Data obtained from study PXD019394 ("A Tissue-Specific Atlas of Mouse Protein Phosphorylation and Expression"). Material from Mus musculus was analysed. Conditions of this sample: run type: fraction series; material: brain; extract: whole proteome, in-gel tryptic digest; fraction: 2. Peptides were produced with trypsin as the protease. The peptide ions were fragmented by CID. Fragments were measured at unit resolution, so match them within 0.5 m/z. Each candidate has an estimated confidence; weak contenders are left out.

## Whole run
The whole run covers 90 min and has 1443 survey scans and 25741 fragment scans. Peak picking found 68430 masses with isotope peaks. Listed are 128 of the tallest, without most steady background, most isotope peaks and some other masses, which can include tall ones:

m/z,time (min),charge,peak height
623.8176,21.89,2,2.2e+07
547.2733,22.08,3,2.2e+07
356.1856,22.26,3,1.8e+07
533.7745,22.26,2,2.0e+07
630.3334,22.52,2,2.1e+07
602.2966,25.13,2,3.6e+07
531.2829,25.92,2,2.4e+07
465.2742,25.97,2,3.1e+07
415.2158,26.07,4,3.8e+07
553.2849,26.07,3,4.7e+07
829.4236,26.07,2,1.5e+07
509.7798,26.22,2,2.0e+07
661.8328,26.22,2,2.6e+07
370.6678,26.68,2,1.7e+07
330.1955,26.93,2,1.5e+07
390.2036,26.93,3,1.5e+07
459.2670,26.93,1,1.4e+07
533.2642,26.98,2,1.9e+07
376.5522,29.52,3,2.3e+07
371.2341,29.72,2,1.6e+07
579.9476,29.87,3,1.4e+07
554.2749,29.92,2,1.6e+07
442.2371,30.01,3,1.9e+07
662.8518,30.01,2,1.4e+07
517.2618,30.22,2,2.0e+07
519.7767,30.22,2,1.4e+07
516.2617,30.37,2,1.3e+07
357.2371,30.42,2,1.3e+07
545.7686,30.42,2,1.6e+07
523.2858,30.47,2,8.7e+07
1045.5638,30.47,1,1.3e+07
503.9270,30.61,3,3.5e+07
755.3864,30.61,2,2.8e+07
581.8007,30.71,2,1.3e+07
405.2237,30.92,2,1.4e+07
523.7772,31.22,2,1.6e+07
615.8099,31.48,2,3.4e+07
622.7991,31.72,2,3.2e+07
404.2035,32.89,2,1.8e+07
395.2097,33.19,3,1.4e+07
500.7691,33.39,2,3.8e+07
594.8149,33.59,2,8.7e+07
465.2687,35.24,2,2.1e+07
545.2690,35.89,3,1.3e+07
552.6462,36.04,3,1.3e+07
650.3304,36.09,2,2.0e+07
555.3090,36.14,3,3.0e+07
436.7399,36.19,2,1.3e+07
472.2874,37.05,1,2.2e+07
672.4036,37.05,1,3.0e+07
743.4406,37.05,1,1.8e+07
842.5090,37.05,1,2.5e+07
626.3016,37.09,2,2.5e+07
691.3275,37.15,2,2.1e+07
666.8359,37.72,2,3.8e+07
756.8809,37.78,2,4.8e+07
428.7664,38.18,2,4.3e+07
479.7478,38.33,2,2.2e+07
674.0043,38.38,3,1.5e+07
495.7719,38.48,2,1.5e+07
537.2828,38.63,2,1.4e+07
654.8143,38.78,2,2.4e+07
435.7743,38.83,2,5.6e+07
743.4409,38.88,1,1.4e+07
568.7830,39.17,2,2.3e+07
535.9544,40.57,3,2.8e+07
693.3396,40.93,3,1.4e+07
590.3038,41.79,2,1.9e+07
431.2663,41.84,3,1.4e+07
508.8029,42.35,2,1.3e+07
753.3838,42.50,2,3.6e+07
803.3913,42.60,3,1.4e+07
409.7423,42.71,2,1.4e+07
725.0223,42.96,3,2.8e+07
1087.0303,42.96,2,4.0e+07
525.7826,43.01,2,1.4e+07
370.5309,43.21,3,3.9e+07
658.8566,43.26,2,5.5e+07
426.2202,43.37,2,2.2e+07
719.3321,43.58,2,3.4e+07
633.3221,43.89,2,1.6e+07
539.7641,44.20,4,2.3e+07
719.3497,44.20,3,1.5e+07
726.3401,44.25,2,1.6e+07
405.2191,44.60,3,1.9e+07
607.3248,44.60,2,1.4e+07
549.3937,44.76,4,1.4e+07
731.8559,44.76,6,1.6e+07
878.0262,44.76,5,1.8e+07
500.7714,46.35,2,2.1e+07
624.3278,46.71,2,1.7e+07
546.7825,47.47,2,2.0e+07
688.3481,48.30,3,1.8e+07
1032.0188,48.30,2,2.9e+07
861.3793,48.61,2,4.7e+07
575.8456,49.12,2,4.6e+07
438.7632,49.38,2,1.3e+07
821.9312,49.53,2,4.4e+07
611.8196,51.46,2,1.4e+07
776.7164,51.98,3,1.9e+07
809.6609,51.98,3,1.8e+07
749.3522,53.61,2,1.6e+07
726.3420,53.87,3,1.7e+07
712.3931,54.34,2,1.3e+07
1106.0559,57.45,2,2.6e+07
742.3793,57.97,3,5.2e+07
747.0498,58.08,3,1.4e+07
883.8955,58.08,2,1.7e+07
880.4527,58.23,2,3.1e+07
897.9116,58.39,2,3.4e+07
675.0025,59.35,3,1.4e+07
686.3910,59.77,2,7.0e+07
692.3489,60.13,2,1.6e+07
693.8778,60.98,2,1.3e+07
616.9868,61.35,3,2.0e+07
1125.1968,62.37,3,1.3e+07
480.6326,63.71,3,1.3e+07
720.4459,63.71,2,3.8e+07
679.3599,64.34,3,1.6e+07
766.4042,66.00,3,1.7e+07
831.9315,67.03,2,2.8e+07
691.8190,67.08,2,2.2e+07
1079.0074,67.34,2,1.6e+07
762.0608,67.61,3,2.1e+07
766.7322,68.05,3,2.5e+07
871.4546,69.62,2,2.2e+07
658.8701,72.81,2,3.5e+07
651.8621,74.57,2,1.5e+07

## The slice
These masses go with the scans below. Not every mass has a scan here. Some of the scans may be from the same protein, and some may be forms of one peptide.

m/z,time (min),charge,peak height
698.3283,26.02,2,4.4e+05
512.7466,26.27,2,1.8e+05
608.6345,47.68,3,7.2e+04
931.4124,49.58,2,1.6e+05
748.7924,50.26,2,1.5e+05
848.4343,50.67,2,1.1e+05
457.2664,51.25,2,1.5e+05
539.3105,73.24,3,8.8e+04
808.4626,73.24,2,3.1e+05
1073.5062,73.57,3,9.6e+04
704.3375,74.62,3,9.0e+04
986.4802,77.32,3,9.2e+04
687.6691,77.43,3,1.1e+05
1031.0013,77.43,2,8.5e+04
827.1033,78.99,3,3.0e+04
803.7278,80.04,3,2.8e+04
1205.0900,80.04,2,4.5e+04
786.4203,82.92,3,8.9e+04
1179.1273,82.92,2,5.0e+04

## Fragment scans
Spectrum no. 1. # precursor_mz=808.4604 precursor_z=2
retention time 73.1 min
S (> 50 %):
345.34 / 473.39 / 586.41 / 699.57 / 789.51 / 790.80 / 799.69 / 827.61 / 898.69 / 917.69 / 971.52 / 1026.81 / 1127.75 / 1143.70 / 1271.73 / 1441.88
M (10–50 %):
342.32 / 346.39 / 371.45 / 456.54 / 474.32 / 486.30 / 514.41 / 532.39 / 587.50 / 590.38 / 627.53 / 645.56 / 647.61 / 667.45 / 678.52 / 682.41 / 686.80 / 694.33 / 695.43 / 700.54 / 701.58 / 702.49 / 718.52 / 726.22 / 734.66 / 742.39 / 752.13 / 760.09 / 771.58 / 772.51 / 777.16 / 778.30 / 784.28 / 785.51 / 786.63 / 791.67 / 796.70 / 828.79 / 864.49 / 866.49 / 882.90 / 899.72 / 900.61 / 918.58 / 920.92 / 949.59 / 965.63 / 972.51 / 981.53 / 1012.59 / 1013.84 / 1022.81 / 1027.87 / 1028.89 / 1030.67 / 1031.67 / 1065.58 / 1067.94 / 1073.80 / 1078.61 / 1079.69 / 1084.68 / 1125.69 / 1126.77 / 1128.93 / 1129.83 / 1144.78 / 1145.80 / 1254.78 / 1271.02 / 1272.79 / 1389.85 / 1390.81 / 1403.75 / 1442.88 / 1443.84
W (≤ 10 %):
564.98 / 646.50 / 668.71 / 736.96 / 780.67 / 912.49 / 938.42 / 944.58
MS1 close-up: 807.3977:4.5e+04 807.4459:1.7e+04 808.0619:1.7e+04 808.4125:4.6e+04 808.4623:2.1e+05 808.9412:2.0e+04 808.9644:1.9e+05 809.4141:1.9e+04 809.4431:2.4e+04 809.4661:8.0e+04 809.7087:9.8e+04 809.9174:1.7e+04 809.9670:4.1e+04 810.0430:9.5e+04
Interpreted peaks:
345.34 y(3)
473.39 y(4)
586.41 y(5)
699.57 y(6)
827.61 y(7)
898.69 y(8)
1026.81 y(9)
1127.75 y(10)
1389.85 y(12)
695.43 y(12)^2+
752.13 y(13)^2+
342.32 b(3)
590.38 b(5)
718.52 b(6)
789.51 b(7)
917.69 b(8)
1030.67 b(9)
1143.70 b(10)
1271.73 b(11)
1441.88 b(13)
771.58 b(7)-18
772.51 b(7)-17
1012.59 b(9)-18
1125.69 b(10)-18
1254.78 b(11)-17
799.69 prec-18^2+
474.32 y(4) M+1
587.50 y(5) M+1
828.79 y(7) M+1
899.72 y(8) M+1
918.58 b(8) M+1
1027.87 y(9) M+1
1031.67 b(9) M+1
1128.93 y(10) M+1
1144.78 b(10) M+1
1272.79 b(11) M+1
1390.81 y(12) M+1
1442.88 b(13) M+1
Matches:
1. LLDFTQAQLLQGLR (0.99)

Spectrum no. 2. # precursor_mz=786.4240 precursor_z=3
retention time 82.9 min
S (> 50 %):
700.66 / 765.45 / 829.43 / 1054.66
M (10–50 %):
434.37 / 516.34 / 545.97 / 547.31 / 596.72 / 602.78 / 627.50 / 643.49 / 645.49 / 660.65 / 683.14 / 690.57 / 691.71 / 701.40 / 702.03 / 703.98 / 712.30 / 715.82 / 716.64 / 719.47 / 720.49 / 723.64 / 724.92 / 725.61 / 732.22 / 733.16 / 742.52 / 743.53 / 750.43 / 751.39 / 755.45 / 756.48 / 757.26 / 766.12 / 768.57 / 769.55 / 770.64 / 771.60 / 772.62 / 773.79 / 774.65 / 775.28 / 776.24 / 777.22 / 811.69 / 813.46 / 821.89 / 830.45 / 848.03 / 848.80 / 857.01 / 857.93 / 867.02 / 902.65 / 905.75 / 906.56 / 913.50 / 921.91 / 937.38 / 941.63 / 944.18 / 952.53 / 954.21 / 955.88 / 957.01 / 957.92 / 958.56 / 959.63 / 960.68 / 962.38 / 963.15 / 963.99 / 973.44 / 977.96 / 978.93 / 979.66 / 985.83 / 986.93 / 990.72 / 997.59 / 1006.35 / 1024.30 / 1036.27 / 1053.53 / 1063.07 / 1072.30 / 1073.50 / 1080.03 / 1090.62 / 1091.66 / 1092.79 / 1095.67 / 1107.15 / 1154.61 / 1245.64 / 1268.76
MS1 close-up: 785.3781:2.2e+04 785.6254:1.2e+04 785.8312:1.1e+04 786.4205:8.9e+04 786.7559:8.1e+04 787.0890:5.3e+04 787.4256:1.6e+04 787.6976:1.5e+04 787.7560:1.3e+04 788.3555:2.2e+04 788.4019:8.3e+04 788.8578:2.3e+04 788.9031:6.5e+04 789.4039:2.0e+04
Interpreted peaks:
434.37 y(4)
547.31 y(5)
660.65 y(6)
774.65 y(7)
902.65 y(8)
1090.62 y(10)
602.78 y(11)^2+
700.66 y(13)^2+
821.89 y(15)^2+
921.91 y(17)^2+
516.34 b(5)
645.49 b(6)
716.64 b(7)
829.43 b(8)
958.56 b(9)
1154.61 b(11)
1006.35 b(19)^2+
830.45 b(8) M+1
Matches:
1. SEDALEALEPVLTSQNILSISK (0.90)

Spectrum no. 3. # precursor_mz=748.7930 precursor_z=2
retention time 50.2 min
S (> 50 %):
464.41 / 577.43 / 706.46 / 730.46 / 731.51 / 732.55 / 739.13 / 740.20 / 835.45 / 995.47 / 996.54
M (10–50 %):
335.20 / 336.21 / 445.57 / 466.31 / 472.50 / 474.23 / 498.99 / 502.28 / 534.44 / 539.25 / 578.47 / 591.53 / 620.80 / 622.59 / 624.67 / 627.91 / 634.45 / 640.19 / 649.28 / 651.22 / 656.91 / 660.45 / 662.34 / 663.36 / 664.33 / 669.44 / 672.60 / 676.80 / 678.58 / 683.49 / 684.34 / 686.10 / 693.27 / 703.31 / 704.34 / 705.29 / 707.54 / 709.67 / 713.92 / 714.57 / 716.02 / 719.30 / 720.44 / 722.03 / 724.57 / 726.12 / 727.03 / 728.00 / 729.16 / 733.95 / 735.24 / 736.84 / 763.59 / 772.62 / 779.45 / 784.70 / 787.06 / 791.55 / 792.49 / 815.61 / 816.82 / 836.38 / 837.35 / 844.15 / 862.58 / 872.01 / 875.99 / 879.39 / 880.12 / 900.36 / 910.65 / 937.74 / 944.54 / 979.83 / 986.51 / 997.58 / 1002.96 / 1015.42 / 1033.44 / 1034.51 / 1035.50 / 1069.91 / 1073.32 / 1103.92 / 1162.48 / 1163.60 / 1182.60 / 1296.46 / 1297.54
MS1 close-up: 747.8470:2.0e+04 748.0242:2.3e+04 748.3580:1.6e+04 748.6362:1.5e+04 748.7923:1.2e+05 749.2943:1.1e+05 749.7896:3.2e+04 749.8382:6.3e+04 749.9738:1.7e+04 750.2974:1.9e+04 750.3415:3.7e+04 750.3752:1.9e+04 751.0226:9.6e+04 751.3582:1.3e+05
Interpreted peaks:
335.20 y(2)
464.41 y(3)
577.43 y(4)
706.46 y(5)
835.45 y(6)
995.47 y(7)
591.53 y(8)^2+
1296.46 y(9)
502.28 b(4)
662.34 b(5)
1033.44 b(8)
1162.48 b(9)
1015.42 b(8)-18
474.23 a(4)
578.47 y(4) M+1
663.36 b(5) M+1
707.54 y(5) M+1
996.54 y(7) M+1
1034.51 b(8) M+1
1163.60 b(9) M+1
Matches:
1. AEDWC(cam)EELEC(cam)R (0.99)

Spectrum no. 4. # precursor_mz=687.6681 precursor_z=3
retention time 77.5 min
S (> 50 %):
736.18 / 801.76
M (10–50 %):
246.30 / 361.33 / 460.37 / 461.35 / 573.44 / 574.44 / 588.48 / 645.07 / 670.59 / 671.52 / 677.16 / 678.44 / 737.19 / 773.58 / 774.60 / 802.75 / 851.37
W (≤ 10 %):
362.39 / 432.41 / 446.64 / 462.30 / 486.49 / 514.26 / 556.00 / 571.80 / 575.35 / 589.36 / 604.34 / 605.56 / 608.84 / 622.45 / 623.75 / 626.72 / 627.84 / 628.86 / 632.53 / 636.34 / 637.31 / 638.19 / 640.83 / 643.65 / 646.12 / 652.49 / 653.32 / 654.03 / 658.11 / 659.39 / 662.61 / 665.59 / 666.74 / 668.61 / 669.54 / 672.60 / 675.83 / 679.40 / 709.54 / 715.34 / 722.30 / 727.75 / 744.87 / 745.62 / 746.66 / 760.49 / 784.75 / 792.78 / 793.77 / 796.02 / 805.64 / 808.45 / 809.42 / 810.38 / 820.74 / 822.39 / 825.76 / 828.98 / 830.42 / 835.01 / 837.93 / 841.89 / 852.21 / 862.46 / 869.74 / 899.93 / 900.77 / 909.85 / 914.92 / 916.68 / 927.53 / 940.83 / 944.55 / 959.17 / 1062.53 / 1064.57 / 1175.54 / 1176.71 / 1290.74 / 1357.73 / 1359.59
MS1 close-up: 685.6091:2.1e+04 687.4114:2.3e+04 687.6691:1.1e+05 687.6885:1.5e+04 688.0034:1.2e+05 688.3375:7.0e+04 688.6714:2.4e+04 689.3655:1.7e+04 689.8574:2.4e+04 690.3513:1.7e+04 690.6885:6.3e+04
Interpreted peaks:
246.30 y(2)
361.33 y(3)
460.37 y(4)
573.44 y(5)
773.58 y(7)
1062.53 b(9)
1175.54 b(10)
588.48 b(10)^2+
645.07 b(11)^2+
744.87 b(13)^2+
801.76 b(14)^2+
851.37 b(15)^2+
669.54 y(6)-17
1357.73 b(12)-18
736.18 b(13)-18^2+
792.78 b(14)-18^2+
362.39 y(3) M+1
461.35 y(4) M+1
1176.71 b(10) M+1
Matches:
1. VNDSNC(cam)DQELLSLLVDAR (0.90)

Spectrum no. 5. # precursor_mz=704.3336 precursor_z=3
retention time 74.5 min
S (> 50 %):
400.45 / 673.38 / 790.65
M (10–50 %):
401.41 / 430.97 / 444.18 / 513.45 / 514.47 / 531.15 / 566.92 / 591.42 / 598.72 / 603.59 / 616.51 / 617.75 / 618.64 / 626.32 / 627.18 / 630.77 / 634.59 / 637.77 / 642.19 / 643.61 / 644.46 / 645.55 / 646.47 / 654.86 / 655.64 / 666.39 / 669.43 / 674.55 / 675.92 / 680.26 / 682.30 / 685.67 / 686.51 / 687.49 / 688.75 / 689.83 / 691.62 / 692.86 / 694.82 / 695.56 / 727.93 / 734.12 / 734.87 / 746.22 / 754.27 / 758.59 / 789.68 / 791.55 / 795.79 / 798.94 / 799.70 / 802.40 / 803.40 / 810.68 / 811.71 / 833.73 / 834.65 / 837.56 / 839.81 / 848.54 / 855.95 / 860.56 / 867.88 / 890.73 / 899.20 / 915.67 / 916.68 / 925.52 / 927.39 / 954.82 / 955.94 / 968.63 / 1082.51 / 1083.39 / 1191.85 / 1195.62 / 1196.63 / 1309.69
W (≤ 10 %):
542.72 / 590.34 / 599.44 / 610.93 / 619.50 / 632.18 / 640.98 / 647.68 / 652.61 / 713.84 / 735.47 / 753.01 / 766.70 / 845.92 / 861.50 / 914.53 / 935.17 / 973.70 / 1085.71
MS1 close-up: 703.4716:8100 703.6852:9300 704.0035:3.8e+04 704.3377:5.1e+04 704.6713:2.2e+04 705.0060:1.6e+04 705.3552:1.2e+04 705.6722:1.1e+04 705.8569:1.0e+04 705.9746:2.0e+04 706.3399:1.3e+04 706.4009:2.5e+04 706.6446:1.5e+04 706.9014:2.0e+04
Interpreted peaks:
400.45 y(3)
513.45 y(4)
673.38 y(5)
802.40 y(6)
915.67 y(7)
734.12 y(11)^2+
790.65 y(12)^2+
890.73 y(14)^2+
954.82 y(15)^2+
444.18 b(4)
644.46 b(6)
1082.51 b(9)
1195.62 b(10)
654.86 b(11)^2+
799.70 b(13)^2+
855.95 b(14)^2+
968.63 b(16)^2+
401.41 y(3) M+1
803.40 y(6) M+1
916.68 y(7) M+1
1083.39 b(9) M+1
Matches:
1. SDQLSLC(cam)YDILEC(cam)LPQR as its M+1 isotope (0.95)

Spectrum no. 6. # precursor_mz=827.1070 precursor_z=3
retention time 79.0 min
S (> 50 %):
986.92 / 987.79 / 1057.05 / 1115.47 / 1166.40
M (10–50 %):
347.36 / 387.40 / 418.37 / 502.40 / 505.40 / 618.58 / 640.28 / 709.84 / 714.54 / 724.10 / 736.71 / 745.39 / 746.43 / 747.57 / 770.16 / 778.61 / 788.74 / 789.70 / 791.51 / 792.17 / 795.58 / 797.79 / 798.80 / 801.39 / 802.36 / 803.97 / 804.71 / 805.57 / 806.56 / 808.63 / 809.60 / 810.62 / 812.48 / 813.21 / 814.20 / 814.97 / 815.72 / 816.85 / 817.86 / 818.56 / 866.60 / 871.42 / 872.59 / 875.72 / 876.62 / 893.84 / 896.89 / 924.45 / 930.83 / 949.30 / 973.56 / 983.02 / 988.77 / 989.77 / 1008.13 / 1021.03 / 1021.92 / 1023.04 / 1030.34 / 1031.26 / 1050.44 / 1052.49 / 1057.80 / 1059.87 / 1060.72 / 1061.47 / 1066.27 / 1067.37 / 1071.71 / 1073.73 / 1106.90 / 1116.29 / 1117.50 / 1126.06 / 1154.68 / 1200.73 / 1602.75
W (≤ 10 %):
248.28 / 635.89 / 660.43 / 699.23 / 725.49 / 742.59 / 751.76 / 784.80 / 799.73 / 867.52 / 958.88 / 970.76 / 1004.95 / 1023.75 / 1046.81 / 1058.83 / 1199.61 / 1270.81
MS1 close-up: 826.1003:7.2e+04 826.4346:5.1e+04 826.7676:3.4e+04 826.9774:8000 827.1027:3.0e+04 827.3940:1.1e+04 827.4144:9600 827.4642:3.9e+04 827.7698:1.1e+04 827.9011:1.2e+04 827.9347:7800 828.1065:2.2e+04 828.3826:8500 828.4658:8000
Interpreted peaks:
248.28 y(2)
347.36 y(3)
418.37 y(4)
505.40 y(5)
618.58 y(6)
875.72 y(8)
1059.87 y(10)
803.97 y(15)^2+
1126.06 y(21)^2+
742.59 b(7)
871.42 b(8)
1071.71 b(10)
1200.73 b(11)
709.84 b(13)^2+
745.39 b(14)^2+
1602.75 b(15)
866.60 b(16)^2+
930.83 b(17)^2+
986.92 b(18)^2+
1066.27 b(20)^2+
1115.47 b(21)^2+
1166.40 b(22)^2+
1057.05 b(20)-18^2+
876.62 y(8) M+1
Matches:
1. LLLESGEESLQ(deam)AM(ox)ALEQISAVTK as its M+2 isotope (0.80)
2. LLLESGEESLQAM(ox)ALEQ(deam)ISAVTK as its M+2 isotope (0.10)

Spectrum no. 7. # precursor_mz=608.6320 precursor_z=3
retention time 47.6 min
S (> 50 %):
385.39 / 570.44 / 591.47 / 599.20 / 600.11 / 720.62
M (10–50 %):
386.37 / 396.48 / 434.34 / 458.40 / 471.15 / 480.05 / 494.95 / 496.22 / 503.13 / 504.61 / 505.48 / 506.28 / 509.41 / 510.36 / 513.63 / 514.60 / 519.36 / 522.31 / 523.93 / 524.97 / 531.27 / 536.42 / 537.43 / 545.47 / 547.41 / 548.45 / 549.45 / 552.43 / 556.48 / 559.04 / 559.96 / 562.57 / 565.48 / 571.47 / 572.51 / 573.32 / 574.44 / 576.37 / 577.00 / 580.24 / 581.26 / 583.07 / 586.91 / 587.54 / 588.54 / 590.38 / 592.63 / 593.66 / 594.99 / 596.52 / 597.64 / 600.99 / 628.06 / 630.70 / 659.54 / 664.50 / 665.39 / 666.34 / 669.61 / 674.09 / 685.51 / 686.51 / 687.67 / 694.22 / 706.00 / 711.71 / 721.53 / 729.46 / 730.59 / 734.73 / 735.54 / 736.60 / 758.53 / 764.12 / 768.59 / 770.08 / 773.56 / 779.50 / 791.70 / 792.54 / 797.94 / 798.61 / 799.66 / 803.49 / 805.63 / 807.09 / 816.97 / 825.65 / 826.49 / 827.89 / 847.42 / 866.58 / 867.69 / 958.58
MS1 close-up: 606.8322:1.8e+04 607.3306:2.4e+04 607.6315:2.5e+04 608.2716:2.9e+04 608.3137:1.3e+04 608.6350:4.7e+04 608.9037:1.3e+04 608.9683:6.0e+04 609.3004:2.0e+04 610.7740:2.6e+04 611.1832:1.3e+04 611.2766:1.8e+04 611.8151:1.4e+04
Interpreted peaks:
385.39 y(3)
570.44 y(5)
685.51 y(6)
798.61 y(7)
958.58 y(8)
480.05 y(8)^2+
545.47 y(9)^2+
630.70 y(11)^2+
565.48 b(5)
664.50 b(6)
735.54 b(7)
866.58 b(8)
628.06 b(11)^2+
720.62 b(13)^2+
825.65 b(15)^2+
552.43 y(5)-18
547.41 b(5)-18
513.63 y(4) or b(9)^2+
386.37 y(3) M+1
571.47 y(5) M+1
665.39 b(6) M+1
736.60 b(7) M+1
Matches:
1. IHDQAVAMC(cam)LDGQPLR (0.99)

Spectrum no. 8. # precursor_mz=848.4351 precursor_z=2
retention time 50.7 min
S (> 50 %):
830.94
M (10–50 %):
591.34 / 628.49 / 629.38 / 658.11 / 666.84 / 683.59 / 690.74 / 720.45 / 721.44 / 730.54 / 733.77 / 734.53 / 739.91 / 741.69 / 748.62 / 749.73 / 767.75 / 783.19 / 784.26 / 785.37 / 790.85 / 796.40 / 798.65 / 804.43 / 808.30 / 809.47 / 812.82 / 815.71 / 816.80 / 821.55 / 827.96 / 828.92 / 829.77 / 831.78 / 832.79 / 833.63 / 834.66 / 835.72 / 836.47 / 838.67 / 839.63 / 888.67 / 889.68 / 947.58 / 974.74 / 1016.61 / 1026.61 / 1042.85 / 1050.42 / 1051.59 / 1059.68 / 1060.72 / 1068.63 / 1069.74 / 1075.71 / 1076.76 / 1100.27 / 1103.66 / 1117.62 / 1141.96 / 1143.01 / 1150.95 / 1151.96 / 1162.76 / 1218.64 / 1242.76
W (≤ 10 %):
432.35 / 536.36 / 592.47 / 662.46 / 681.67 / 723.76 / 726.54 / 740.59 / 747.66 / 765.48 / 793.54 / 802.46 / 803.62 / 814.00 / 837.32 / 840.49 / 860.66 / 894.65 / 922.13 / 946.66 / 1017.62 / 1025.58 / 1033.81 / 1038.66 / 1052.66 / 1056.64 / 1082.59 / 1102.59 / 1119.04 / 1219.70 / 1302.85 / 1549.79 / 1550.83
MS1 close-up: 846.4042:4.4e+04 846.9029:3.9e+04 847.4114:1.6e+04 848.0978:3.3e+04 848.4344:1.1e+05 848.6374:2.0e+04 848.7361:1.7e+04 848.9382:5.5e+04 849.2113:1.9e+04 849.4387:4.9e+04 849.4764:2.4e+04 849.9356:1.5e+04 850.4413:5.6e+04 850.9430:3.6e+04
Interpreted peaks:
432.35 y(4)
628.49 y(6)
741.69 y(7)
888.67 y(8)
1016.61 y(9)
1117.62 y(10)
1218.64 y(11)
748.62 y(13)^2+
1068.63 b(9)
1549.79 b(14)
662.46 b(6)-18
1051.59 b(9)-17
629.38 y(6) M+1
889.68 y(8) M+1
1017.62 y(9) M+1
1052.66 b(9)-17 M+1
1219.70 y(11) M+1
1550.83 b(14) M+1
Matches:
1. SLYNTTQM(ox)LPVEGVK (0.99)

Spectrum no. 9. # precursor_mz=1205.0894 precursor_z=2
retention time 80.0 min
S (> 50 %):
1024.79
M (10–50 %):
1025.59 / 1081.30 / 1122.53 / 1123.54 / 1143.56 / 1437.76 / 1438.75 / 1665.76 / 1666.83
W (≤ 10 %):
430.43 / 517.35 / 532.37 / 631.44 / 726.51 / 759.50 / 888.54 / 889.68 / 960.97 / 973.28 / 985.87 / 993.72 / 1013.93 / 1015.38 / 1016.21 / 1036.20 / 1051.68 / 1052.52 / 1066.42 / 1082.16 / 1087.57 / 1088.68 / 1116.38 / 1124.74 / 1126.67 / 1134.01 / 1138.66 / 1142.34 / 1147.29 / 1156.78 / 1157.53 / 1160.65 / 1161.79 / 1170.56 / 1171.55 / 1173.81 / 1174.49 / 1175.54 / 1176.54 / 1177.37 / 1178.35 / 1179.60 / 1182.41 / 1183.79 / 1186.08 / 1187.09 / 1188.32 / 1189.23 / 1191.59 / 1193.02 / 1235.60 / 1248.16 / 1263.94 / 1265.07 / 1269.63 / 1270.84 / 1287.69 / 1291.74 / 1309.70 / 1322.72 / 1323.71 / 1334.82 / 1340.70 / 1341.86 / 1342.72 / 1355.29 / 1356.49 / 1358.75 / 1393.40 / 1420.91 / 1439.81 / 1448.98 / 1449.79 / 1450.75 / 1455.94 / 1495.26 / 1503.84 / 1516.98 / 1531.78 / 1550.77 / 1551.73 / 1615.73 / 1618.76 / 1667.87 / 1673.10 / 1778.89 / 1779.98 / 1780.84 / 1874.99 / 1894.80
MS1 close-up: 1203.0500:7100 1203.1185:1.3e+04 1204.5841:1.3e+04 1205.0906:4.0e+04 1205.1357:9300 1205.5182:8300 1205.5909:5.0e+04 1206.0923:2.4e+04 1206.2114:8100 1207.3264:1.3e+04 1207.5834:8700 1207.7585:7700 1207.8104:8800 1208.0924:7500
Interpreted peaks:
517.35 y(5)
759.50 y(7)
888.54 y(8)
1051.68 y(9)
1122.53 y(10)
1235.60 y(11)
1322.72 y(12)
1437.76 y(13)
1550.77 y(14)
1665.76 y(15)
1778.89 y(16)
1024.79 y(19)^2+
1081.30 y(20)^2+
631.44 b(6)
1087.57 b(10)
1287.69 b(12)
1358.75 b(13)
726.51 b(7)-18
1269.63 b(12)-18
1340.70 b(13)-18
1503.84 b(14)-18
1874.99 b(17)-18
889.68 y(8) M+1
1052.52 y(9) M+1
1123.54 y(10) M+1
1323.71 y(12) M+1
1341.86 b(13)-18 M+1
1438.75 y(13) M+1
1551.73 y(14) M+1
1666.83 y(15) M+1
Matches:
1. FTLPGDIDIDSIAYEELSPADK (0.99)

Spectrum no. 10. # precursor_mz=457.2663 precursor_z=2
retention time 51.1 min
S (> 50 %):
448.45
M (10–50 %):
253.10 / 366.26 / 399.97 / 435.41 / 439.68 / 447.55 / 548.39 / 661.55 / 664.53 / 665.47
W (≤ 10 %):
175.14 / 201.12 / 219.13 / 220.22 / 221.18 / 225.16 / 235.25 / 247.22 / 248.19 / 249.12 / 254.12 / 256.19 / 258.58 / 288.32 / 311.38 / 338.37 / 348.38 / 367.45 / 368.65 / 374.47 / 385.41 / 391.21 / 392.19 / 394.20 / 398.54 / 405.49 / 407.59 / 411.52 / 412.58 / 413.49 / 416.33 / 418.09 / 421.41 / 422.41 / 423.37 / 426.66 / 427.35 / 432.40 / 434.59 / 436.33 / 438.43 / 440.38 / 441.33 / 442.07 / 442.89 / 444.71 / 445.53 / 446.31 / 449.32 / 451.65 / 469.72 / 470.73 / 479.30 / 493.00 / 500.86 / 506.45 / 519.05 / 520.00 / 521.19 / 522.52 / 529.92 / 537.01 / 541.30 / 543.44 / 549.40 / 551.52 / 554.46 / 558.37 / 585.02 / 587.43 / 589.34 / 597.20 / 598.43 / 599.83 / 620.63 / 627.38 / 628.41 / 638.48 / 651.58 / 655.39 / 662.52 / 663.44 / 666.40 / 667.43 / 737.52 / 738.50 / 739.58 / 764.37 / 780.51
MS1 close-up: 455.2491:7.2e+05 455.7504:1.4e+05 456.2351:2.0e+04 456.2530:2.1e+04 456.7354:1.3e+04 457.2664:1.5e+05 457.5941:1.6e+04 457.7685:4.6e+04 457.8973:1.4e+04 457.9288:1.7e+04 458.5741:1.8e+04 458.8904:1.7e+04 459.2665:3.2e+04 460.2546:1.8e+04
Interpreted peaks:
175.14 y(1)
435.41 y(3)
548.39 y(4)
661.55 y(5)
399.97 y(6)^2+
253.10 b(2)
366.26 b(3)
479.30 b(4)
448.45 prec-18^2+
367.45 b(3) M+1
436.33 y(3) M+1
549.40 y(4) M+1
662.52 y(5) M+1
Matches:
1. DHLLFLR (0.98)

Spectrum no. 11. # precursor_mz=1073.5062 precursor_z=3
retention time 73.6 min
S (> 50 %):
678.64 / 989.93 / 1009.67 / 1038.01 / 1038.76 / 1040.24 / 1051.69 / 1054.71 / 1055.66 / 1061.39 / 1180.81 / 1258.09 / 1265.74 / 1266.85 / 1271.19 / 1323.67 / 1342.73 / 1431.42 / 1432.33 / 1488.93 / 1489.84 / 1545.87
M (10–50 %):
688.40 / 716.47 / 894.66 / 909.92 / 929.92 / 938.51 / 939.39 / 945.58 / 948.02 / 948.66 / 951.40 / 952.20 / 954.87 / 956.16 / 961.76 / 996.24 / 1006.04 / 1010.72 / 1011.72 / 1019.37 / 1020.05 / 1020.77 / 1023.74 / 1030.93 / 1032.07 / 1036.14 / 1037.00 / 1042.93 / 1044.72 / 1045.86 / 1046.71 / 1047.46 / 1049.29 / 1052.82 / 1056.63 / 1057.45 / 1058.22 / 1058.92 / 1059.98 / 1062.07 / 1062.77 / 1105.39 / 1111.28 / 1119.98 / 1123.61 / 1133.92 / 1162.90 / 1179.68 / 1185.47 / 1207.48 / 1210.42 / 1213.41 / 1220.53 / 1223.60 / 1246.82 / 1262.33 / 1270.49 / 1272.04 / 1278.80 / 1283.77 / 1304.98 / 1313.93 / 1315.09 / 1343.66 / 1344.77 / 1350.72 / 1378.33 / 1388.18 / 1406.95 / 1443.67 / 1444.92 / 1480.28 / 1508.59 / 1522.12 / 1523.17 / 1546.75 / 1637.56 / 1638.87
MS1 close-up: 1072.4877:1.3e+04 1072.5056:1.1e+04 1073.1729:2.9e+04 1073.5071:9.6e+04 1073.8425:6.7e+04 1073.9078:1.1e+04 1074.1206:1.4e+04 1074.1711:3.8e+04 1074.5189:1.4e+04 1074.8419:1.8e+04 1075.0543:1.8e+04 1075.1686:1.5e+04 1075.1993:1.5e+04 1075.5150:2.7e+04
Interpreted peaks:
678.64 y(5)
894.66 y(7)
1009.67 y(8)
1179.68 y(10)
1342.73 y(11)
1443.67 y(12)
1119.98 y(19)^2+
1265.74 y(21)^2+
1431.42 y(24)^2+
1488.93 y(25)^2+
1030.93 y(26)^3+
688.40 b(6)
938.51 b(16)^2+
1105.39 b(19)^2+
1162.90 b(20)^2+
1213.41 b(21)^2+
1522.12 b(26)^2+
954.87 y(24)^3+ or y(16)-17^2+
1010.72 y(8) M+1
1343.66 y(11) M+1
Matches:
1. KIDSEDYEEALC(cam)LAHTYGLDTDLVYQR as its M+1 isotope (0.99)

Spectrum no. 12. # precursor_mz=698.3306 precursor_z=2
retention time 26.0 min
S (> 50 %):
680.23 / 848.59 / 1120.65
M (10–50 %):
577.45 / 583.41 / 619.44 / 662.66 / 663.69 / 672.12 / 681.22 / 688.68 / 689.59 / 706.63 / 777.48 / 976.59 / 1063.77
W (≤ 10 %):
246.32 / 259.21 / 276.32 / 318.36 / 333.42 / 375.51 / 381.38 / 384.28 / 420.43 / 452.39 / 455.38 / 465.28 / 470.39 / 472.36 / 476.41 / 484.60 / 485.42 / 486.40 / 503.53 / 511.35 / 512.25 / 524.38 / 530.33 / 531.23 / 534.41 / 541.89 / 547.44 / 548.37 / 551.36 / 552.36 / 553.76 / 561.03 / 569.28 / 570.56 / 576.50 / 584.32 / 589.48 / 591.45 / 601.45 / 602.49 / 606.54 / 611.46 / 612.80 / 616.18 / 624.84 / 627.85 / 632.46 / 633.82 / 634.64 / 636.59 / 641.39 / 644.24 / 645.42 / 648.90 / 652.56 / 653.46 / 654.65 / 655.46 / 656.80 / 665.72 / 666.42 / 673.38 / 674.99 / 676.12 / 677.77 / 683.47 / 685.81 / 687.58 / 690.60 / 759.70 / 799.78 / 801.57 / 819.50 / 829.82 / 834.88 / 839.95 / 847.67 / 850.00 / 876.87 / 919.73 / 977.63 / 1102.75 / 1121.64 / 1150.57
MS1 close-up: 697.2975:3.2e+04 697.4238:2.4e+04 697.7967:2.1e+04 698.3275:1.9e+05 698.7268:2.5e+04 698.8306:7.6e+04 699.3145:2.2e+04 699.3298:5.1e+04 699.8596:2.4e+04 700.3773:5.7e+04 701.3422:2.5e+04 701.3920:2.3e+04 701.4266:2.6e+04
Interpreted peaks:
246.32 y(2)
476.41 y(4)
577.45 y(5)
706.63 y(6)
777.48 y(7)
848.59 y(8)
919.73 y(9)
976.59 y(10)
1063.77 y(11)
1120.65 y(12)
276.32 b(2)
420.43 b(4)
548.37 b(6)
619.44 b(7)
819.50 b(9)
1150.57 b(12)
1102.75 y(12)-18
259.21 b(2)-17
530.33 b(6)-18
601.45 b(7)-18
801.57 b(9)-18
689.59 prec-18^2+
977.63 y(10) M+1
1121.64 y(12) M+1
Matches:
1. FQGSGAAAETTEAR (0.99)

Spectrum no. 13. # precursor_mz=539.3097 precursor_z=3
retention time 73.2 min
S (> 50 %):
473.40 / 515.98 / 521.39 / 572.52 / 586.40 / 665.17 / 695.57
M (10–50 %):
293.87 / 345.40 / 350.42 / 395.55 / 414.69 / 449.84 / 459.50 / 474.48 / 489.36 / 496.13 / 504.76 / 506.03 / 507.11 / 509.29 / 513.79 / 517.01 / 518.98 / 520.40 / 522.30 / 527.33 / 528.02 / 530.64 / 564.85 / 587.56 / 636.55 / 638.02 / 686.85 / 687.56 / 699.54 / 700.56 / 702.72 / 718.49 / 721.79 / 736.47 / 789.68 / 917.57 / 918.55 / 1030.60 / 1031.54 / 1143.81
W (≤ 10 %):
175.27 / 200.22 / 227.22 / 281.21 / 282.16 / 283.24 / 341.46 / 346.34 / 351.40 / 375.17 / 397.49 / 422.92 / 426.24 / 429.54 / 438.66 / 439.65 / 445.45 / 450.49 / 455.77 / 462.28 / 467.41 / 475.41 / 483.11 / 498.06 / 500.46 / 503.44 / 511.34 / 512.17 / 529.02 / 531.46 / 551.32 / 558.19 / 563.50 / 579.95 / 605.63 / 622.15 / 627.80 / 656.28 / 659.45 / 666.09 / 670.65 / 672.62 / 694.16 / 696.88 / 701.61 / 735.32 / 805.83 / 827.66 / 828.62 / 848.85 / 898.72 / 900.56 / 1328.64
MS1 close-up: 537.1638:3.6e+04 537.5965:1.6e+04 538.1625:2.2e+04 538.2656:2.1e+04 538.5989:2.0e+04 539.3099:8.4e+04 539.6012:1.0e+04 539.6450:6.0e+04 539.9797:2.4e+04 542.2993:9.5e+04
Same neutral mass as scan 1, at another charge and at about the same time. Shared peaks include scan 1's b(10), y(3), y(4), y(5), y(6), y(7), y(8) and y(12)^2+.
Interpreted peaks:
175.27 y(1)
345.40 y(3)
473.40 y(4)
586.40 y(5)
293.87 y(5)^2+
699.54 y(6)
350.42 y(6)^2+
827.66 y(7)
414.69 y(7)^2+
898.72 y(8)
449.84 y(8)^2+
513.79 y(9)^2+
638.02 y(11)^2+
695.57 y(12)^2+
227.22 b(2)
489.36 b(4)
718.49 b(6)
395.55 b(7)^2+
917.57 b(8)
459.50 b(8)^2+
1030.60 b(9)
515.98 b(9)^2+
1143.81 b(10)
572.52 b(10)^2+
636.55 b(11)^2+
665.17 b(12)^2+
721.79 b(13)^2+
900.56 b(8)-17
563.50 b(10)-18^2+
474.48 y(4) M+1
587.56 y(5) M+1
700.56 y(6) M+1
918.55 b(8) M+1
1031.54 b(9) M+1
Matches:
1. LLDFTQAQLLQGLR (0.99)

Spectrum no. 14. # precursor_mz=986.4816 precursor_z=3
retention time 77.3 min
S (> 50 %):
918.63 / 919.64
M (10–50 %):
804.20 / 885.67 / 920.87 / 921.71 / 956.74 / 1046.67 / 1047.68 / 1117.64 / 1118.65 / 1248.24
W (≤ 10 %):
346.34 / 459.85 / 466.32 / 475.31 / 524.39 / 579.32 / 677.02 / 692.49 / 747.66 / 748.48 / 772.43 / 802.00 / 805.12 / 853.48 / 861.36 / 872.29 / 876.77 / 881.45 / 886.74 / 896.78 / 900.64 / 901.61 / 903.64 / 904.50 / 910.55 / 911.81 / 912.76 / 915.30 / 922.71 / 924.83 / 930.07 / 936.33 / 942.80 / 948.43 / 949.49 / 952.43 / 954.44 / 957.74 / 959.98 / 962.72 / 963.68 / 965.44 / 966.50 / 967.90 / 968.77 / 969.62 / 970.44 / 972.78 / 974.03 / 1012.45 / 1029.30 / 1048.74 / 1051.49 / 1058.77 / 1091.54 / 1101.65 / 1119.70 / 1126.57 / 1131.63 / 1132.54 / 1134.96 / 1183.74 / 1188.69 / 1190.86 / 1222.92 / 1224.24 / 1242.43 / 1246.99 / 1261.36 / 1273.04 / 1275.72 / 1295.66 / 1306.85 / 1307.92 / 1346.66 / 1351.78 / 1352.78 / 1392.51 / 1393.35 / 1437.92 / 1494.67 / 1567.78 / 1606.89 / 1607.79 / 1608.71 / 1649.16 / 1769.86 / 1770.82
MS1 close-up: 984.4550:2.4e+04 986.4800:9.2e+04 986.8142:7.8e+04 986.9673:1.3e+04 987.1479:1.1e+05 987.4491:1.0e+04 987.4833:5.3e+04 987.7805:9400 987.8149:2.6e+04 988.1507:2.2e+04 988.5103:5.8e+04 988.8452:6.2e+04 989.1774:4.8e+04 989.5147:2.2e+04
Interpreted peaks:
466.32 y(3)
579.32 y(4)
692.49 y(5)
918.63 y(7)
1046.67 y(8)
1117.64 y(9)
1188.69 y(10)
1351.78 y(11)
1242.43 y(21)^2+
1306.85 y(22)^2+
346.34 b(3)
475.31 b(4)
772.43 b(7)
1346.66 b(12)
747.66 b(13)^2+
1606.89 b(14)
804.20 b(14)^2+
1769.86 b(15)
885.67 b(15)^2+
956.74 b(17)^2+
919.64 y(7) M+1
1047.68 y(8) M+1
1352.78 y(11) M+1
1607.79 b(14) M+1
1770.82 b(15) M+1
Matches:
1. M(ox)VVEPSLQDDSEFLYAAQPELLQYR (0.99)

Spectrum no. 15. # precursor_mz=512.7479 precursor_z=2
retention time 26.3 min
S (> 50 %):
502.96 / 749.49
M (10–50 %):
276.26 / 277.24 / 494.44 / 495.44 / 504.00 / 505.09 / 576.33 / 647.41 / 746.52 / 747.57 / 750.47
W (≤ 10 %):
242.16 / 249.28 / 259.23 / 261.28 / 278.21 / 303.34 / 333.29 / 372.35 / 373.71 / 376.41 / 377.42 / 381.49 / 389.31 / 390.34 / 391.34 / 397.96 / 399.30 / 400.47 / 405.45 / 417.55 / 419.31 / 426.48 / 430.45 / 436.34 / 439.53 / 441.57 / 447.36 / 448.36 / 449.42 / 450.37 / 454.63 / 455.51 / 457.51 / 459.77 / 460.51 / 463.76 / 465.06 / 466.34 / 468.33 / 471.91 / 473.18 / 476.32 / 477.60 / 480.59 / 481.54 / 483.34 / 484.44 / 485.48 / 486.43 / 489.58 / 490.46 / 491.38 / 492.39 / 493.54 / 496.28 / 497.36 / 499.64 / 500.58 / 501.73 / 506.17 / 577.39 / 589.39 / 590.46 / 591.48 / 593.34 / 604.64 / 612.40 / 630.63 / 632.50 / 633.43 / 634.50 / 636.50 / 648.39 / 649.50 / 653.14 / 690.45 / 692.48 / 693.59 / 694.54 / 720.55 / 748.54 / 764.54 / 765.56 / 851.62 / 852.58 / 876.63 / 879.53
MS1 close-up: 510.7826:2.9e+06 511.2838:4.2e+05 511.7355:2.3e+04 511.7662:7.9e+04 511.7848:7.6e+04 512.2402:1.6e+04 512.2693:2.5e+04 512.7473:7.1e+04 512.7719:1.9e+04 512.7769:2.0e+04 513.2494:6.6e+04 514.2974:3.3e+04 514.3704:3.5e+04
Interpreted peaks:
389.31 y(3)
749.49 y(6)
276.26 y(2) or b(2)
750.47 y(6) M+1
Matches:
1. M(ox)QTQMLTR (0.55)

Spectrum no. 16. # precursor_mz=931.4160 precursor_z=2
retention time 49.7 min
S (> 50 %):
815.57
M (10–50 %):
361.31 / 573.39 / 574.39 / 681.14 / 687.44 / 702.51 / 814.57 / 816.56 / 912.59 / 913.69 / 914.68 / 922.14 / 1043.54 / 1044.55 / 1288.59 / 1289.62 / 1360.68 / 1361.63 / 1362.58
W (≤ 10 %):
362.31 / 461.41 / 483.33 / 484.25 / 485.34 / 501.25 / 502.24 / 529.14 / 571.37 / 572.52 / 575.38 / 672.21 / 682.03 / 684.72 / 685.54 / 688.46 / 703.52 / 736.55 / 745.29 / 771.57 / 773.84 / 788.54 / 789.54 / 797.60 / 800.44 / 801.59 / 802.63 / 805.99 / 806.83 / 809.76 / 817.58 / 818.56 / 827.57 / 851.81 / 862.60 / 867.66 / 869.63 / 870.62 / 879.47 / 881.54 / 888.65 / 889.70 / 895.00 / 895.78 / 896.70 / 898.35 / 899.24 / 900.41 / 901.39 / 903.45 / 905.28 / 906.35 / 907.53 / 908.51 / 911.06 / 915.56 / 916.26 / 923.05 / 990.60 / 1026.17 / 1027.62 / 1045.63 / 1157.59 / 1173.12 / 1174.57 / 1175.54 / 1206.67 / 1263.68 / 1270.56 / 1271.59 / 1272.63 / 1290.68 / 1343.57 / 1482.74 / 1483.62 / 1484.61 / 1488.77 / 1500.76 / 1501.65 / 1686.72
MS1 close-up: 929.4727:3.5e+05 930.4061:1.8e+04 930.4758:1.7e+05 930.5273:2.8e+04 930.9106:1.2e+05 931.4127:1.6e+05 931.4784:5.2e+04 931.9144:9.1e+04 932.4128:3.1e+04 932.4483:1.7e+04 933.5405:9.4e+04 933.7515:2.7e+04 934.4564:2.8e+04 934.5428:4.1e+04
Interpreted peaks:
361.31 y(2)
573.39 y(4)
687.44 y(5)
1043.54 y(8)
1206.67 y(9)
1263.68 y(10)
1360.68 y(11)
681.14 y(11)^2+
1488.77 y(12)
501.25 b(4)
1174.57 b(10)
1288.59 b(11)
1500.76 b(13)
1686.72 b(14)
483.33 b(4)-18
484.25 b(4)-17
1157.59 b(10)-17
1270.56 b(11)-18
1271.59 b(11)-17
1482.74 b(13)-18
1483.62 b(13)-17
922.14 prec-18^2+
362.31 y(2) M+1
502.24 b(4) M+1
574.39 y(4) M+1
688.46 y(5) M+1
1175.54 b(10) M+1
1272.63 b(11)-17 M+1
1289.62 b(11) M+1
1361.63 y(11) M+1
1484.61 b(13)-17 M+1
1501.65 b(13) M+1
Matches:
1. QDEQPGYNELNPDWR as its M+1 isotope (0.98)

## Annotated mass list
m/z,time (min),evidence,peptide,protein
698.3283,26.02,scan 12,FQGSGAAAETTEAR,Setd1a
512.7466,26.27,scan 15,M(ox)QTQMLTR (uncertain),"Setd1a, if the peptide is right"
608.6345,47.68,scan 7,IHDQAVAMC(cam)LDGQPLR,Nbas
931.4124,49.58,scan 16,QDEQPGYNELNPDWR as its M+1 isotope,Nbas
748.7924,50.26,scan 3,AEDWC(cam)EELEC(cam)R,Nbas
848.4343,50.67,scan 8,SLYNTTQM(ox)LPVEGVK,Nbas
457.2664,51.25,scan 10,DHLLFLR,Nbas
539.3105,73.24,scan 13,LLDFTQAQLLQGLR,Nbas
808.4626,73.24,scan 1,LLDFTQAQLLQGLR,Nbas
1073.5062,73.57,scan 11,KIDSEDYEEALC(cam)LAHTYGLDTDLVYQR as its M+1 isotope,Nbas
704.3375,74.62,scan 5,SDQLSLC(cam)YDILEC(cam)LPQR as its M+1 isotope,Nbas
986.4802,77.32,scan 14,M(ox)VVEPSLQDDSEFLYAAQPELLQYR,Nbas
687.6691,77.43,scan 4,VNDSNC(cam)DQELLSLLVDAR,Nbas
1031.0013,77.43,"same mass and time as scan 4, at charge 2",VNDSNC(cam)DQELLSLLVDAR,Nbas
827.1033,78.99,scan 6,LLLESGEESLQ(deam)AM(ox)ALEQISAVTK as its M+2 isotope (uncertain),Nbas
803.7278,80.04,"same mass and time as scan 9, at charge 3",FTLPGDIDIDSIAYEELSPADK,Nbas
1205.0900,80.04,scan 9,FTLPGDIDIDSIAYEELSPADK,Nbas
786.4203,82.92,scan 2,SEDALEALEPVLTSQNILSISK,Nbas
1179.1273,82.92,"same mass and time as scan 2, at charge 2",SEDALEALEPVLTSQNILSISK,Nbas

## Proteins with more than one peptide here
- Scans 1, 2, 3, 4, 5, 6, 7, 8, 9, 10, 11, 13, 14 and 16: 13 peptides of Neuroblastoma amplified sequence (Nbas, E9Q411). These scans cover residues 57-63, 357-371, 532-558, 626-647, 797-832, 1004-1020, 1624-1637, 1792-1813, 1986-2001, 2211-2225 and 2243-2283 of its 2356 residues.